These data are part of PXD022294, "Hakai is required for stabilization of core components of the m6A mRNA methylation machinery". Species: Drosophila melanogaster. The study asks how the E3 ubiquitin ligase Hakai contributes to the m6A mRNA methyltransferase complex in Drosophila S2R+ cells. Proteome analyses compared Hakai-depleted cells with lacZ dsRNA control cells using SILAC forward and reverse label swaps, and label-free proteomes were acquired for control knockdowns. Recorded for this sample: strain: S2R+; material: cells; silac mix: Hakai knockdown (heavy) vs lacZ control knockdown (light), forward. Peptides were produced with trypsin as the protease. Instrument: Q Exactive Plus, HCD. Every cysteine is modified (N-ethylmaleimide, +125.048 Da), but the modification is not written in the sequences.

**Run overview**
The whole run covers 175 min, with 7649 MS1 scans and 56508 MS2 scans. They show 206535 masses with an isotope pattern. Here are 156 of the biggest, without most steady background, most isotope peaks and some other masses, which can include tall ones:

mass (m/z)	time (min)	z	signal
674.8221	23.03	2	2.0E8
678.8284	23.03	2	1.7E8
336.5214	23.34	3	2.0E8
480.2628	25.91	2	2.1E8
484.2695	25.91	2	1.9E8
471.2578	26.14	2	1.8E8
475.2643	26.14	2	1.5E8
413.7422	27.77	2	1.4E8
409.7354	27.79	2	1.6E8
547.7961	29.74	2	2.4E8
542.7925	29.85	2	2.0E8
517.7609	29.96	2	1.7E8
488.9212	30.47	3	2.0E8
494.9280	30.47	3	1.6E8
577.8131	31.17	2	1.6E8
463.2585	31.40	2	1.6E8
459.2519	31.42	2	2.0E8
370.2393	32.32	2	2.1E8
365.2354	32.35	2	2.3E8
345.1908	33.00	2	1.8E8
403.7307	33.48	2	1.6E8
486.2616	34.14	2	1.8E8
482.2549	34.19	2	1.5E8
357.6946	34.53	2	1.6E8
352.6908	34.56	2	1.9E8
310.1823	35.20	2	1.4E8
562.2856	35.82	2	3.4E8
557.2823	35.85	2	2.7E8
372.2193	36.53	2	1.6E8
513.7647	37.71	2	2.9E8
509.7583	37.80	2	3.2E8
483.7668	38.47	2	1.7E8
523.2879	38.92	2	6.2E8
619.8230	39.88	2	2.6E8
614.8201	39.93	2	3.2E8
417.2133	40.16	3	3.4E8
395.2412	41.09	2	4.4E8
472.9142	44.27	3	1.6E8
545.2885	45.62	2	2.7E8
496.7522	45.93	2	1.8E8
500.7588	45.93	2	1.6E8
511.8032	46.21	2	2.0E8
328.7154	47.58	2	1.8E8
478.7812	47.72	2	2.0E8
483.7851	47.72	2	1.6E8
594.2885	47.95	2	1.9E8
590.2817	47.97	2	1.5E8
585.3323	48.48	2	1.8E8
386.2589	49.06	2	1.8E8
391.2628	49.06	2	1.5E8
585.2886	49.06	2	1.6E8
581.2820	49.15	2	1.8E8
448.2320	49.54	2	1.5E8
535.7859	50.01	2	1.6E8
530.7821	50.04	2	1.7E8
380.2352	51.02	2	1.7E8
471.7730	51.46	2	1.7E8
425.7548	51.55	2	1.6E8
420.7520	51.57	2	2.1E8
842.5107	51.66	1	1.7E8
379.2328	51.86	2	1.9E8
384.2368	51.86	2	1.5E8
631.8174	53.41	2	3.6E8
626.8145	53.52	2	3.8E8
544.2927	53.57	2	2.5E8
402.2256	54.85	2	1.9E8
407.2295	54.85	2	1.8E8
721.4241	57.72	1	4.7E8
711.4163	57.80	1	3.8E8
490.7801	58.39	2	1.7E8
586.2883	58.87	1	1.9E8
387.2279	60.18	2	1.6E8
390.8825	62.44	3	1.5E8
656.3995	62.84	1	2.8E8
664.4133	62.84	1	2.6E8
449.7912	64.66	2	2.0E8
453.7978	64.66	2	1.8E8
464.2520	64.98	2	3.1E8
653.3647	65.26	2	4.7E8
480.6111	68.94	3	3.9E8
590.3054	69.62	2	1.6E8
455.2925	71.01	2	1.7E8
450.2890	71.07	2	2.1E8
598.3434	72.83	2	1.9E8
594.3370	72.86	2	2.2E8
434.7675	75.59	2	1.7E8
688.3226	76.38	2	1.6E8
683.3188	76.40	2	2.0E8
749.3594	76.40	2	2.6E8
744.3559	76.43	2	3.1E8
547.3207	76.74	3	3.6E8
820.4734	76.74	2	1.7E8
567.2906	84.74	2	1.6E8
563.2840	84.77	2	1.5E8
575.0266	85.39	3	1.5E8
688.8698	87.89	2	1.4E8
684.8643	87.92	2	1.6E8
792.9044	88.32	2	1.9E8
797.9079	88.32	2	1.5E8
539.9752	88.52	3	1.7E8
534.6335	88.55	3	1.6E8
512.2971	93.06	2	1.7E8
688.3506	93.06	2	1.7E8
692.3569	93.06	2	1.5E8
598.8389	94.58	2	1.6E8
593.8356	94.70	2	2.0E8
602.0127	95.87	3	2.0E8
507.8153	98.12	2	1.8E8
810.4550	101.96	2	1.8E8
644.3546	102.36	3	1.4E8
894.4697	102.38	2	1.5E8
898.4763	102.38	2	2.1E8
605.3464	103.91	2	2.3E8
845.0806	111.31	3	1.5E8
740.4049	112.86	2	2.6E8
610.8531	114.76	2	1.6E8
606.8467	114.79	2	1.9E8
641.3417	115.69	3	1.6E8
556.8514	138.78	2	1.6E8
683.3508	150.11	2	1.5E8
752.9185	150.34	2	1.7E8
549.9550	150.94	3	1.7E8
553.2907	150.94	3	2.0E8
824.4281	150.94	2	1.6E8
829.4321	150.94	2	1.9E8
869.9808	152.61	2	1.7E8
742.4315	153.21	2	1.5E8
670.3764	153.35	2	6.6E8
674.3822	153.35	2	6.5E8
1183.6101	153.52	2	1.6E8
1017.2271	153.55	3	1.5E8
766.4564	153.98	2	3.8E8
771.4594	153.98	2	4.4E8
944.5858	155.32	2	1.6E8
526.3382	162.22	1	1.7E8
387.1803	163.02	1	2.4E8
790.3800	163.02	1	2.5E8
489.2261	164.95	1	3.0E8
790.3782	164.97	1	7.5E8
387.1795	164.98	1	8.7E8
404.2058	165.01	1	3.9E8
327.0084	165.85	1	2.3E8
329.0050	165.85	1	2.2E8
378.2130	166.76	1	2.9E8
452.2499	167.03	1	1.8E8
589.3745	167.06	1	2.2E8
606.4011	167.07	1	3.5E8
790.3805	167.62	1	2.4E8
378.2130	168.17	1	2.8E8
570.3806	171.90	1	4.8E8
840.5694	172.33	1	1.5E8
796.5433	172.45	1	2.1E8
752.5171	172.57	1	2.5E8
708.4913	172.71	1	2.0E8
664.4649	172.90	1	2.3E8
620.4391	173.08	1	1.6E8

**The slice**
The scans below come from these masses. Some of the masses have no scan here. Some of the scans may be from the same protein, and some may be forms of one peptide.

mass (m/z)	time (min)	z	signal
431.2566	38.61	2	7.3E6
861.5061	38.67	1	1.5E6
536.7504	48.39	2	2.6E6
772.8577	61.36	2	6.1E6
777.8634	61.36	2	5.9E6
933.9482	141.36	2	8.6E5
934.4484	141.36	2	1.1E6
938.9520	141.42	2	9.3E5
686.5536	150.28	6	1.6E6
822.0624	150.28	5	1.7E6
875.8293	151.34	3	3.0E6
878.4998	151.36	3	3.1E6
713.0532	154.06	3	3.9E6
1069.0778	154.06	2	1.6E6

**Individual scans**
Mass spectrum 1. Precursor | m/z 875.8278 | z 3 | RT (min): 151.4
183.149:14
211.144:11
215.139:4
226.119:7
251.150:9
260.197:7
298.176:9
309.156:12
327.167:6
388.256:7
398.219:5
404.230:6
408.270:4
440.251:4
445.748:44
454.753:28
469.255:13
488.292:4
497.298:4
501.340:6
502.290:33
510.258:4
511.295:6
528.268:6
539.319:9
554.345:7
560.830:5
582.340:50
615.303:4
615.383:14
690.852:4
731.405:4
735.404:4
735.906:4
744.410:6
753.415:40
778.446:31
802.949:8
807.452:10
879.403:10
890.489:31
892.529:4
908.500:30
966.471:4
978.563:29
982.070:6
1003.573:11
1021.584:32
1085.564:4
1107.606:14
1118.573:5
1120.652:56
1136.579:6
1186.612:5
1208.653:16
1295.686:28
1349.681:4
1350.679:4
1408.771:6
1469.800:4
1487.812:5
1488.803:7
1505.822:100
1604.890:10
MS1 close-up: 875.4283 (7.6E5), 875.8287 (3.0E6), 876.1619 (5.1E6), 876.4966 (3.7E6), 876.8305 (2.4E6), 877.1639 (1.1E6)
Peak annotations:
  260.197 y2
  388.256 y3
  501.340 y4
  615.383 y5
  778.446 y6
  978.563 y8
  1107.606 y9
  1208.653 y10
  1295.686 y11
  1408.771 y12
  1505.822 y13
  753.415 y13^2+
  1604.890 y14
  802.949 y14^2+
  251.150 b2
  398.219 b3
  469.255 b4
  582.340 b5
  807.452 b7
  404.230 b7^2+
  908.500 b8
  454.753 b8^2+
  1021.584 b9
  511.295 b9^2+
  1120.652 b10
  560.830 b10^2+
  1487.812 y13-H2O
  1488.803 y13-NH3
  744.410 y13-H2O^2+
  890.489 b8-H2O
  445.748 b8-H2O^2+
  1003.573 b9-H2O
  502.290 b9-H2O^2+
  554.345 a5
  183.149 internal LP-CO
  211.144 internal LP
  215.139 internal TI
  226.119 internal PQ
  298.176 internal PLS
  309.156 internal PQT-H2O
  327.167 internal PQT
  440.251 internal LPQT
  528.268 internal PLSTE
  539.319 internal PQTIV
  615.303 internal PLSTES
Candidate peptides:
1. IHFALPQTIVPLSTESLYNLQLK (confident)

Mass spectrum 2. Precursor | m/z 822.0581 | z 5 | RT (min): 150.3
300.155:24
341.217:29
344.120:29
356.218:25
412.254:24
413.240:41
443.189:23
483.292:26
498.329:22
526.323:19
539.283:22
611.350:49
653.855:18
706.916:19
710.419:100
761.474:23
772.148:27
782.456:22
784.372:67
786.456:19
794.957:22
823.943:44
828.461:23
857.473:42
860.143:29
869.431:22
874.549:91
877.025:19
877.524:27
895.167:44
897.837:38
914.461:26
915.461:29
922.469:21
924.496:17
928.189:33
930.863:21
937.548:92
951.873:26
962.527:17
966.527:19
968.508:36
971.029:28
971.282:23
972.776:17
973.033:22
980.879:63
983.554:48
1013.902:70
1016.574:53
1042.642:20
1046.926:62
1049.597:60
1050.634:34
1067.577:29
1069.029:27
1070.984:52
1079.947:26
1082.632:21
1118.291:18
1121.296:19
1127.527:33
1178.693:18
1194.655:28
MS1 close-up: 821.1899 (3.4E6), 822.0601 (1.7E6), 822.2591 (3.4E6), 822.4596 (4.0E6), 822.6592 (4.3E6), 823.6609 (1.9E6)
Peak annotations:
  782.456 y14^2+
  828.461 y22^3+
  857.473 y23^3+
  895.167 y24^3+
  928.189 y25^3+
  951.873 y26^3+
  980.879 y27^3+
  1013.902 y28^3+
  1046.926 y29^3+
  1079.947 y30^3+
  1118.291 y31^3+
  356.218 b3
  413.240 b4
  526.323 b5
  869.431 b8
  968.508 b9
  1067.577 b10
  1194.655 b23-H2O^2+
  498.329 a5
  300.155 internal IEG
  344.120 internal NND
  443.189 internal NNDV
Candidate peptides:
1. LIEGINNDVVVSAVLSGSHIFIQHPLHPSHPSLPLLQK (probable)

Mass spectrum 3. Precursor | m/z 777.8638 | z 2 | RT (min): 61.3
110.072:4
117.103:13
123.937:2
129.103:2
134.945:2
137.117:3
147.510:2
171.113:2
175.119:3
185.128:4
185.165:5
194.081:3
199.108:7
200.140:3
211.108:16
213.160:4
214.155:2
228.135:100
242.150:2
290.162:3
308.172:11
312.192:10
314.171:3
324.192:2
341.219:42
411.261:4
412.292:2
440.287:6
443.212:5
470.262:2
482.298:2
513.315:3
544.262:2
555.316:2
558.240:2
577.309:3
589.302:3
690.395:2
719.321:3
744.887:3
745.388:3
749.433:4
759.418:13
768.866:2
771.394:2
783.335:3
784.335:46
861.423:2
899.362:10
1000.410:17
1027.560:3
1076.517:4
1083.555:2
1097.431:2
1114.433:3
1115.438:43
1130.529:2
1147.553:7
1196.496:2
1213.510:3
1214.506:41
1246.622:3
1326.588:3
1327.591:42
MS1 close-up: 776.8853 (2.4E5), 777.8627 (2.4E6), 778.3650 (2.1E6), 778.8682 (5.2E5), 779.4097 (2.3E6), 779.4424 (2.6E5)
Peak annotations:
  185.128 y1
  314.171 y2
  443.212 y3
  558.240 y4
  784.335 y6
  899.362 y7
  1000.410 y8
  1115.438 y9
  1214.506 y10
  1327.591 y11
  228.135 b2
  341.219 b3
  440.287 b4
  555.316 b5
  771.394 b7
  1097.431 y9-H2O
  1196.496 y10-H2O
  719.321 y12-H2O^2+
  211.108 b2-NH3
  324.192 b3-NH3
  200.140 a2
  412.292 a4
  185.165 internal IV-CO
  213.160 internal IV
  214.155 internal QI-CO
  242.150 internal QI
Candidate peptides:
1. VQIVDTDPEDEER[Label:13C(6)15N(4)] (confident)

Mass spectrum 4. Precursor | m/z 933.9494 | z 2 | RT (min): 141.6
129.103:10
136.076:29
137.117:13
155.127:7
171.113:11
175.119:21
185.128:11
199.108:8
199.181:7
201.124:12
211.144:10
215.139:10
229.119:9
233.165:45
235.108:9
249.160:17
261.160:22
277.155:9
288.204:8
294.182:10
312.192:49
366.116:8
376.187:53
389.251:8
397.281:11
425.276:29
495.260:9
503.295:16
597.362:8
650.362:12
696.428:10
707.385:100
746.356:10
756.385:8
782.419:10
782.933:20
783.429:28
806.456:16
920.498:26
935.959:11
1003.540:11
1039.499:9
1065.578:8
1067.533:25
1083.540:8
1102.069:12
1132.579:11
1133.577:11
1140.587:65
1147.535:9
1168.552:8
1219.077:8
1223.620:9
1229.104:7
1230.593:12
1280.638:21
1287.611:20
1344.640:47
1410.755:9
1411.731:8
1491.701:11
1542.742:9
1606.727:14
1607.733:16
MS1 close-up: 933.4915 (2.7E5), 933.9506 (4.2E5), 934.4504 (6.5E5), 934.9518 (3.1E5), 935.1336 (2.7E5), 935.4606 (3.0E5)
Peak annotations:
  175.119 y1
  288.204 y2
  389.251 y3
  503.295 y4
  650.362 y5
  707.385 y6
  806.456 y7
  920.498 y8
  1067.533 y9
  1230.593 y10
  1287.611 y11
  1344.640 y12
  1491.701 y13
  746.356 y13^2+
  1606.727 y14
  261.160 b2
  376.187 b3
  1003.540 y9-CH4SO
  1223.620 y11-CH4SO
  1280.638 y12-CH4SO
  1542.742 y14-CH4SO
  233.165 a2
  201.124 internal LD-CO
  215.139 internal TL
  229.119 internal LD
  136.076 imm(Y)
  1607.733 y14 isotope
Candidate peptides:
1. FLDFGGYM[Oxidation]NVGFNTLR (confident)

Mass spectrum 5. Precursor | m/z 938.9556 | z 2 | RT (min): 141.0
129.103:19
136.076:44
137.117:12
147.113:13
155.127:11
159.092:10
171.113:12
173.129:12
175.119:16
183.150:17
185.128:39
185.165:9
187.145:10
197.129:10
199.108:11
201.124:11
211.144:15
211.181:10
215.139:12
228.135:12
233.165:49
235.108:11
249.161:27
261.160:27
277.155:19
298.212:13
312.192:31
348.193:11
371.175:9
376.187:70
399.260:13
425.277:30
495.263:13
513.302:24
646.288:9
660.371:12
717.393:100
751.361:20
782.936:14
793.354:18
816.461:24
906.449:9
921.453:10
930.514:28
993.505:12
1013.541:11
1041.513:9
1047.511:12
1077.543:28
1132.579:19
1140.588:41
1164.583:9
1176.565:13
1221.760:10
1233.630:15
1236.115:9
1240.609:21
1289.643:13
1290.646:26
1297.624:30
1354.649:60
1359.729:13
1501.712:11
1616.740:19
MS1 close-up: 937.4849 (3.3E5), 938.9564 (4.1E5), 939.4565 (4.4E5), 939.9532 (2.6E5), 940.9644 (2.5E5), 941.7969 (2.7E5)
Relative to scan 4, the neutral mass is about 10.01 Da heavier. Recurring here: that scan's b2 and b3. Moved by the same mass: that scan's y1 to 185.128, y2 to 298.212, y3 to 399.260, y4 to 513.302, y5 to 660.371.
Peak annotations:
  185.128 y1
  298.212 y2
  399.260 y3
  513.302 y4
  660.371 y5
  717.393 y6
  816.461 y7
  1077.543 y9
  1240.609 y10
  1297.624 y11
  1354.649 y12
  1501.712 y13
  751.361 y13^2+
  1616.740 y14
  261.160 b2
  376.187 b3
  1013.541 y9-CH4SO
  1233.630 y11-CH4SO
  1290.646 y12-CH4SO
  233.165 a2
  348.193 a3
  187.145 internal TL-CO
  197.129 internal TL-H2O
  215.139 internal TL
  136.076 imm(Y)
Candidate peptides:
1. FLDFGGYM[Oxidation]NVGFNTLR[Label:13C(6)15N(4)] (confident)

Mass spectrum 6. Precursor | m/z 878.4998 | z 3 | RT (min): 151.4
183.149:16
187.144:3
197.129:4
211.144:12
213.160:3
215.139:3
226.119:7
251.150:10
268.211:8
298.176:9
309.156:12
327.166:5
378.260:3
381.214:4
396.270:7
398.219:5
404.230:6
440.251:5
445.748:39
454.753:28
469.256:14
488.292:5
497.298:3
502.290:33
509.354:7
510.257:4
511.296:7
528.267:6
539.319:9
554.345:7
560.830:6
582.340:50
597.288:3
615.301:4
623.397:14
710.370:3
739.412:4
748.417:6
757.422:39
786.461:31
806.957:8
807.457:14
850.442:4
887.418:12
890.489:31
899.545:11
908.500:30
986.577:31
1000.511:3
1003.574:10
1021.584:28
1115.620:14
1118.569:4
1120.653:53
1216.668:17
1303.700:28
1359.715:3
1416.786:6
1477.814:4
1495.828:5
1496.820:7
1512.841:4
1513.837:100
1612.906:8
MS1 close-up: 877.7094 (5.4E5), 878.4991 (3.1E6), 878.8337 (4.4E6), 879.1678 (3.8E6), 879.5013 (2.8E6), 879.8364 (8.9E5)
Relative to scan 1, the neutral mass is about 8.02 Da heavier. Shared peaks include that scan's b7, b7^2+, b8, b8^2+, b9, b9^2+, b10 and b10^2+. Shifted by that mass: scan 1's y2 to 268.211, y3 to 396.270, y4 to 509.354, y5 to 623.397, y6 to 786.461.
Peak annotations:
  268.211 y2
  396.270 y3
  509.354 y4
  623.397 y5
  786.461 y6
  899.545 y7
  986.577 y8
  1115.620 y9
  1216.668 y10
  1303.700 y11
  1416.786 y12
  1513.837 y13
  757.422 y13^2+
  1612.906 y14
  806.957 y14^2+
  251.150 b2
  398.219 b3
  469.256 b4
  582.340 b5
  807.457 b7
  404.230 b7^2+
  908.500 b8
  454.753 b8^2+
  1021.584 b9
  511.296 b9^2+
  1120.653 b10
  560.830 b10^2+
  378.260 y3-H2O
  1495.828 y13-H2O
  1496.820 y13-NH3
  748.417 y13-H2O^2+
  890.489 b8-H2O
  445.748 b8-H2O^2+
  1003.574 b9-H2O
  502.290 b9-H2O^2+
  554.345 a5
  183.149 internal LP-CO
  187.144 internal TI-CO
  197.129 internal VP
  211.144 internal LP
  213.160 internal IV
  215.139 internal TI
  226.119 internal PQ
  298.176 internal PLS
  309.156 internal PQT-H2O
  327.166 internal PQT
  440.251 internal LPQT
  528.267 internal PLSTE
  539.319 internal PQTIV
  615.301 internal PLSTES
Candidate peptides:
1. IHFALPQTIVPLSTESLYNLQLK[Label:13C(6)15N(2)] (confident)

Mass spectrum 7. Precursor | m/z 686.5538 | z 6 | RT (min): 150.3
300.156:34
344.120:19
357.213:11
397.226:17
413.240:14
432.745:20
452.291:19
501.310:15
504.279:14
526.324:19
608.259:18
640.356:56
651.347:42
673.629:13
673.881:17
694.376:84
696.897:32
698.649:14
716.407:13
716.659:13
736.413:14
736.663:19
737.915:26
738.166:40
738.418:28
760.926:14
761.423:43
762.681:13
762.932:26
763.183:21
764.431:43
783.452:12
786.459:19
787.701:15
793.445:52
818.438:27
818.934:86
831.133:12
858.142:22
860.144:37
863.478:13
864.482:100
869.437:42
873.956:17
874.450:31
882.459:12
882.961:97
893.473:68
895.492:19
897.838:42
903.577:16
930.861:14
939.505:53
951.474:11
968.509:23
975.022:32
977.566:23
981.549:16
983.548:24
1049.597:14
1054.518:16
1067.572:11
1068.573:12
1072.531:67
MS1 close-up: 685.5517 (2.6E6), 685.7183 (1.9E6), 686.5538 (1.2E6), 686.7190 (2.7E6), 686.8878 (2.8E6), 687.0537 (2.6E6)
Compared with scan 2, this peptide measures about 8.03 Da heavier. Shared peaks include that scan's b4, b5, b8, b9 and b10. Shifted by that mass, divided by the ion's charge: that scan's y14^2+ to 786.459, y22^3+ to 831.133, y23^3+ to 860.144, y24^3+ to 897.838, y25^3+ to 930.861.
Peak annotations:
  903.577 y8
  452.291 y8^2+
  786.459 y14^2+
  831.133 y22^3+
  860.144 y23^3+
  897.838 y24^3+
  930.861 y25^3+
  983.548 y27^3+
  1049.597 y29^3+
  413.240 b4
  526.324 b5
  869.437 b8
  968.509 b9
  1067.572 b10
  951.474 b9-NH3
  300.156 internal IEG
  344.120 internal NND
  357.213 internal VVSA
  1068.573 b10 isotope
Candidate peptides:
1. LIEGINNDVVVSAVLSGSHIFIQHPLHPSHPSLPLLQK[Label:13C(6)15N(2)] (probable)

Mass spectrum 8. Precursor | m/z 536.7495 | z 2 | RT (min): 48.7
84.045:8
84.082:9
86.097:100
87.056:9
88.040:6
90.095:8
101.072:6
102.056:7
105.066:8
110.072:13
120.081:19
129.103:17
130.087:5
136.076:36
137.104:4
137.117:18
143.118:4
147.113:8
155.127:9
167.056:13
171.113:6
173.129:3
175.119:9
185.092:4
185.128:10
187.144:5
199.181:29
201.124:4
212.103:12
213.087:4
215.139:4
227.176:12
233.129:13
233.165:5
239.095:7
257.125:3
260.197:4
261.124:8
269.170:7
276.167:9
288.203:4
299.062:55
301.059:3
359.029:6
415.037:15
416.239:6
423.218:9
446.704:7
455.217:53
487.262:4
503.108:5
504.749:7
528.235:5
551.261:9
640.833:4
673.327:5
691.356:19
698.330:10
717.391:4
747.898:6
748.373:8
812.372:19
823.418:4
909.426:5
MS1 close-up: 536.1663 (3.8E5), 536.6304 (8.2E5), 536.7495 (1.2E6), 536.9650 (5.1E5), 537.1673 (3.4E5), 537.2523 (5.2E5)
Peak annotations:
  175.119 y1
  551.261 y4
  698.330 y5
  812.372 y6
  909.426 y7
  455.217 y7^2+
  261.124 b2
  487.262 y4-CH4SO
  748.373 y6-CH4SO
  423.218 y7-CH4SO^2+
  446.704 y7-NH3^2+
  233.129 a2
  504.749 p-CH4SO^2+
  528.235 p-NH3^2+
  84.045 imm(Q-NH3)
  87.056 imm(N)
  101.072 imm(Q)
  120.081 imm(F)
  136.076 imm(Y)
Candidate peptides:
1. YPNFTM[Oxidation]QR (confident)

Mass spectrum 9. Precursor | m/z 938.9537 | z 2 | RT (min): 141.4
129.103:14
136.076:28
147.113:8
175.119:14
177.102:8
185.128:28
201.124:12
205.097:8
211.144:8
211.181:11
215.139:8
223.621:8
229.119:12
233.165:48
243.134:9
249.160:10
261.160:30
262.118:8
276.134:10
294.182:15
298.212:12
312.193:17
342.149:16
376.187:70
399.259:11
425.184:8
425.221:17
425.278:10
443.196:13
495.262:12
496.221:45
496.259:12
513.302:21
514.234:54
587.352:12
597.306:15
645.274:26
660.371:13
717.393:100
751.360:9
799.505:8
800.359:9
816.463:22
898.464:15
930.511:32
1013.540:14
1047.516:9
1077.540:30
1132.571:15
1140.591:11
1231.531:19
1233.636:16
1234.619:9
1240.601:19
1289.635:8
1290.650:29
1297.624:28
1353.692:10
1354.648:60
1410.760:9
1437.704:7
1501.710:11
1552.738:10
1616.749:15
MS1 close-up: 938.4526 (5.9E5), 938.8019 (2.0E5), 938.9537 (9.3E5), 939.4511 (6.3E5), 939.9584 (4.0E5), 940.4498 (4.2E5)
The same precursor as scan 5 and at about the same time. Recurring here: scan 5's y7, y9, y10, y11, y12, y13, y13^2+ and y14.
Peak annotations:
  185.128 y1
  298.212 y2
  399.259 y3
  513.302 y4
  660.371 y5
  717.393 y6
  816.463 y7
  930.511 y8
  1077.540 y9
  1240.601 y10
  1297.624 y11
  1354.648 y12
  1501.710 y13
  751.360 y13^2+
  1616.749 y14
  261.160 b2
  376.187 b3
  800.359 b7
  1013.540 y9-CH4SO
  1290.650 y12-CH4SO
  1552.738 y14-CH4SO
  233.165 a2
  177.102 internal FG-CO
  201.124 internal LD-CO
  205.097 internal FG
  215.139 internal TL
  229.119 internal LD
  262.118 internal FN
  425.184 internal FGGY
  136.076 imm(Y)
Candidate peptides:
1. FLDFGGYM[Oxidation]NVGFNTLR[Label:13C(6)15N(4)] (confident)

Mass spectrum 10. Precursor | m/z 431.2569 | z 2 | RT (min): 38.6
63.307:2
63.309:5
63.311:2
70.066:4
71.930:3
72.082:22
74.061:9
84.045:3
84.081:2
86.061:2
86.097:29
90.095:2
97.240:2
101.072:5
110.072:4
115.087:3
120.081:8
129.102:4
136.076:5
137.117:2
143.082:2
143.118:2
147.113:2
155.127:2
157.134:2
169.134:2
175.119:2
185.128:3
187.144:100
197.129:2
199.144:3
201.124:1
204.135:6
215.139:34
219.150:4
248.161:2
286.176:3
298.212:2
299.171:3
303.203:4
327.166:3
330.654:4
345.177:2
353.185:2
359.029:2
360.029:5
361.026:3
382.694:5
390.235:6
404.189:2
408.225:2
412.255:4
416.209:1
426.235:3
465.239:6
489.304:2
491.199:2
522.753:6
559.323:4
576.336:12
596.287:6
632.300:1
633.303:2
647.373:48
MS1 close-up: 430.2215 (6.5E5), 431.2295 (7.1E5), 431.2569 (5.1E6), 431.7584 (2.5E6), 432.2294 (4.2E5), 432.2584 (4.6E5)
Peak annotations:
  147.113 y1
  204.135 y2
  303.203 y3
  390.235 y4
  489.304 y5
  576.336 y6
  647.373 y7
  215.139 b2
  286.176 b3
  129.102 y1-H2O
  197.129 b2-H2O
  74.061 a1
  187.144 a2
  157.134 internal LA-CO
  185.128 internal LA
  345.177 internal ASVS
  72.082 imm(V)
  84.081 imm(K-NH3)
  86.097 imm(L/I)
Candidate peptides:
1. TLASVSVGK (confident)

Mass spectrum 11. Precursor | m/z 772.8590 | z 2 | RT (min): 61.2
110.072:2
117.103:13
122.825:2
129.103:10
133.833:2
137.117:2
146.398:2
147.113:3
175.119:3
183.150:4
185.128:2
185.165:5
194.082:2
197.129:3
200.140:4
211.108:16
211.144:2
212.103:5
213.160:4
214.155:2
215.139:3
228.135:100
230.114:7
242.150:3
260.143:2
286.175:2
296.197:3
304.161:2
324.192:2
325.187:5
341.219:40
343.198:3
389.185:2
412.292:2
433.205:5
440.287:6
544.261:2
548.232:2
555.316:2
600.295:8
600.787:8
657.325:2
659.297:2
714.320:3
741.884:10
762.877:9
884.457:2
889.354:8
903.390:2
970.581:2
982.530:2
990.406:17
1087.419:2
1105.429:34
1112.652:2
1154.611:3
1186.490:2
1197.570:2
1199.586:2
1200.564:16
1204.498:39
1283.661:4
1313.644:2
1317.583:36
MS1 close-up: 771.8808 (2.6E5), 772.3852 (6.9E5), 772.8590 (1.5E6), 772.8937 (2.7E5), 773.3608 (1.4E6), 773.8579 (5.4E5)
Against scan 3, the neutral mass is about 10.01 Da lighter. Recurring here: that scan's b2, b3, b4 and b5. Moved by the same mass: scan 3's y1 to 175.119, y2 to 304.161, y3 to 433.205, y4 to 548.232, y7 to 889.354.
Peak annotations:
  175.119 y1
  304.161 y2
  433.205 y3
  548.232 y4
  889.354 y7
  990.406 y8
  1105.429 y9
  1204.498 y10
  1317.583 y11
  659.297 y11^2+
  228.135 b2
  341.219 b3
  440.287 b4
  555.316 b5
  1087.419 y9-H2O
  1186.490 y10-H2O
  714.320 y12-H2O^2+
  211.108 b2-NH3
  324.192 b3-NH3
  200.140 a2
  412.292 a4
  185.165 internal IV-CO
  213.160 internal IV
  214.155 internal QI-CO
  242.150 internal QI
Candidate peptides:
1. VQIVDTDPEDEER (confident)

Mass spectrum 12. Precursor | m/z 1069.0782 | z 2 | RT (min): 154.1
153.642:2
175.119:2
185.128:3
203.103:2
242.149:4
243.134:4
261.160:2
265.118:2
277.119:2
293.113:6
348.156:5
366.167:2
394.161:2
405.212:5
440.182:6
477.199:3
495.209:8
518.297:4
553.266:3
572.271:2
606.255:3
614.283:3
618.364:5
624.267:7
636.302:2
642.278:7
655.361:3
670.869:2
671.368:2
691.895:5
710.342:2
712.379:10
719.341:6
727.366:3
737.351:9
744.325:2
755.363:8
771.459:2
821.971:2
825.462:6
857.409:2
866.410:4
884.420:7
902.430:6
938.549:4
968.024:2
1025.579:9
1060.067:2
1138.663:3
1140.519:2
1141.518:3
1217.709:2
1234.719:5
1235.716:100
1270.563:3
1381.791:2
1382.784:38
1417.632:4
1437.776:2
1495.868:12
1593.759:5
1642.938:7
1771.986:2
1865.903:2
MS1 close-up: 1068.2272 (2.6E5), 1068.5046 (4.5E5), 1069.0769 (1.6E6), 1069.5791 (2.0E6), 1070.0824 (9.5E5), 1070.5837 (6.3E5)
Peak annotations:
  185.128 y1
  242.149 y2
  405.212 y3
  518.297 y4
  655.361 y5
  712.379 y6
  825.462 y7
  938.549 y8
  1025.579 y9
  1138.663 y10
  1235.716 y11
  618.364 y11^2+
  1382.784 y12
  691.895 y12^2+
  1495.868 y13
  1642.938 y14
  821.971 y14^2+
  1771.986 y15
  968.024 y16^2+
  203.103 b2
  366.167 b3
  495.209 b4
  642.278 b5
  755.363 b6
  902.430 b7
  1217.709 y11-H2O
  348.156 b3-H2O
  477.199 b4-H2O
  624.267 b5-H2O
  737.351 b6-H2O
  884.420 b7-H2O
  614.283 a5
  727.366 a6
  1060.067 p-H2O^2+
  261.160 internal FL
  265.118 internal TY
  277.119 internal EF
  293.113 internal YE
  394.161 internal TYE
  440.182 internal YEF
  553.266 internal YEFL
Candidate peptides:
1. TTYEFLFPISLIGHLYGR[Label:13C(6)15N(4)] (confident)

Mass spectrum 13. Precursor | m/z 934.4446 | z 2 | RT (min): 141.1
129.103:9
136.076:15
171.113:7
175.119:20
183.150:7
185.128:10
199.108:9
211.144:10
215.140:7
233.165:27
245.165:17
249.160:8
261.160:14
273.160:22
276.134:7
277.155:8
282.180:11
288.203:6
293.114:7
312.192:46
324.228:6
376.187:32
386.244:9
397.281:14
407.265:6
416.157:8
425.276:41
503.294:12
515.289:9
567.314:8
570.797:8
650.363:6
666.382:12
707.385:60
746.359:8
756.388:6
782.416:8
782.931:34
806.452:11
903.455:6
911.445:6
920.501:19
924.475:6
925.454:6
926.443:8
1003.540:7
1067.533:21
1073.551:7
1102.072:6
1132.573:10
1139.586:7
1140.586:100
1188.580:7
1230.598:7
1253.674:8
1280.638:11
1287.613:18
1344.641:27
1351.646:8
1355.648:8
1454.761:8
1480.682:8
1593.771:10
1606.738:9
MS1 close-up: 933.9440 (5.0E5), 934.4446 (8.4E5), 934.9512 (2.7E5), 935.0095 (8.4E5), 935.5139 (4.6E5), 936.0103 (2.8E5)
Peak annotations:
  175.119 y1
  288.203 y2
  503.294 y4
  650.363 y5
  707.385 y6
  806.452 y7
  920.501 y8
  1067.533 y9
  1230.598 y10
  1287.613 y11
  1344.641 y12
  746.359 y13^2+
  1606.738 y14
  261.160 b2
  376.187 b3
  1003.540 y9-CH4SO
  1280.638 y12-CH4SO
  233.165 a2
  136.076 imm(Y)
Candidate peptides:
1. FLDFGGYM[Oxidation]NVGFNTLR isolated at M+1 (probable)

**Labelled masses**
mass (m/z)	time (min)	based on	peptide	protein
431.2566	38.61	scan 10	TLASVSVGK	spoon
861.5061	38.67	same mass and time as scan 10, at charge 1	TLASVSVGK	spoon
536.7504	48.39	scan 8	YPNFTM[Oxidation]QR	spoon
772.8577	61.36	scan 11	VQIVDTDPEDEER	spoon
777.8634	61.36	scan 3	VQIVDTDPEDEER[Label:13C(6)15N(4)]	spoon
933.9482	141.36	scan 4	FLDFGGYM[Oxidation]NVGFNTLR	spoon
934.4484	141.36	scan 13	FLDFGGYM[Oxidation]NVGFNTLR isolated at M+1	spoon
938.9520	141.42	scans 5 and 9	FLDFGGYM[Oxidation]NVGFNTLR[Label:13C(6)15N(4)]	spoon
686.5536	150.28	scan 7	LIEGINNDVVVSAVLSGSHIFIQHPLHPSHPSLPLLQK[Label:13C(6)15N(2)]	spoon
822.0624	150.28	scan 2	LIEGINNDVVVSAVLSGSHIFIQHPLHPSHPSLPLLQK	spoon
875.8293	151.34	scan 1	IHFALPQTIVPLSTESLYNLQLK	spoon
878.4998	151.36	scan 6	IHFALPQTIVPLSTESLYNLQLK[Label:13C(6)15N(2)]	spoon
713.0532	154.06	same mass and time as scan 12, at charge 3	TTYEFLFPISLIGHLYGR[Label:13C(6)15N(4)]	spoon
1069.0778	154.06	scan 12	TTYEFLFPISLIGHLYGR[Label:13C(6)15N(4)]	spoon

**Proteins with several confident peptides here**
- Scans 1, 2, 3, 4, 5, 6, 7, 8, 9, 10, 11, 12 and 13: 7 peptides of RE73736p (spoon, Q7KVW1). These scans cover residues 310-327, 339-347, 382-450, 484-496 and 501-516 of its 607 residues.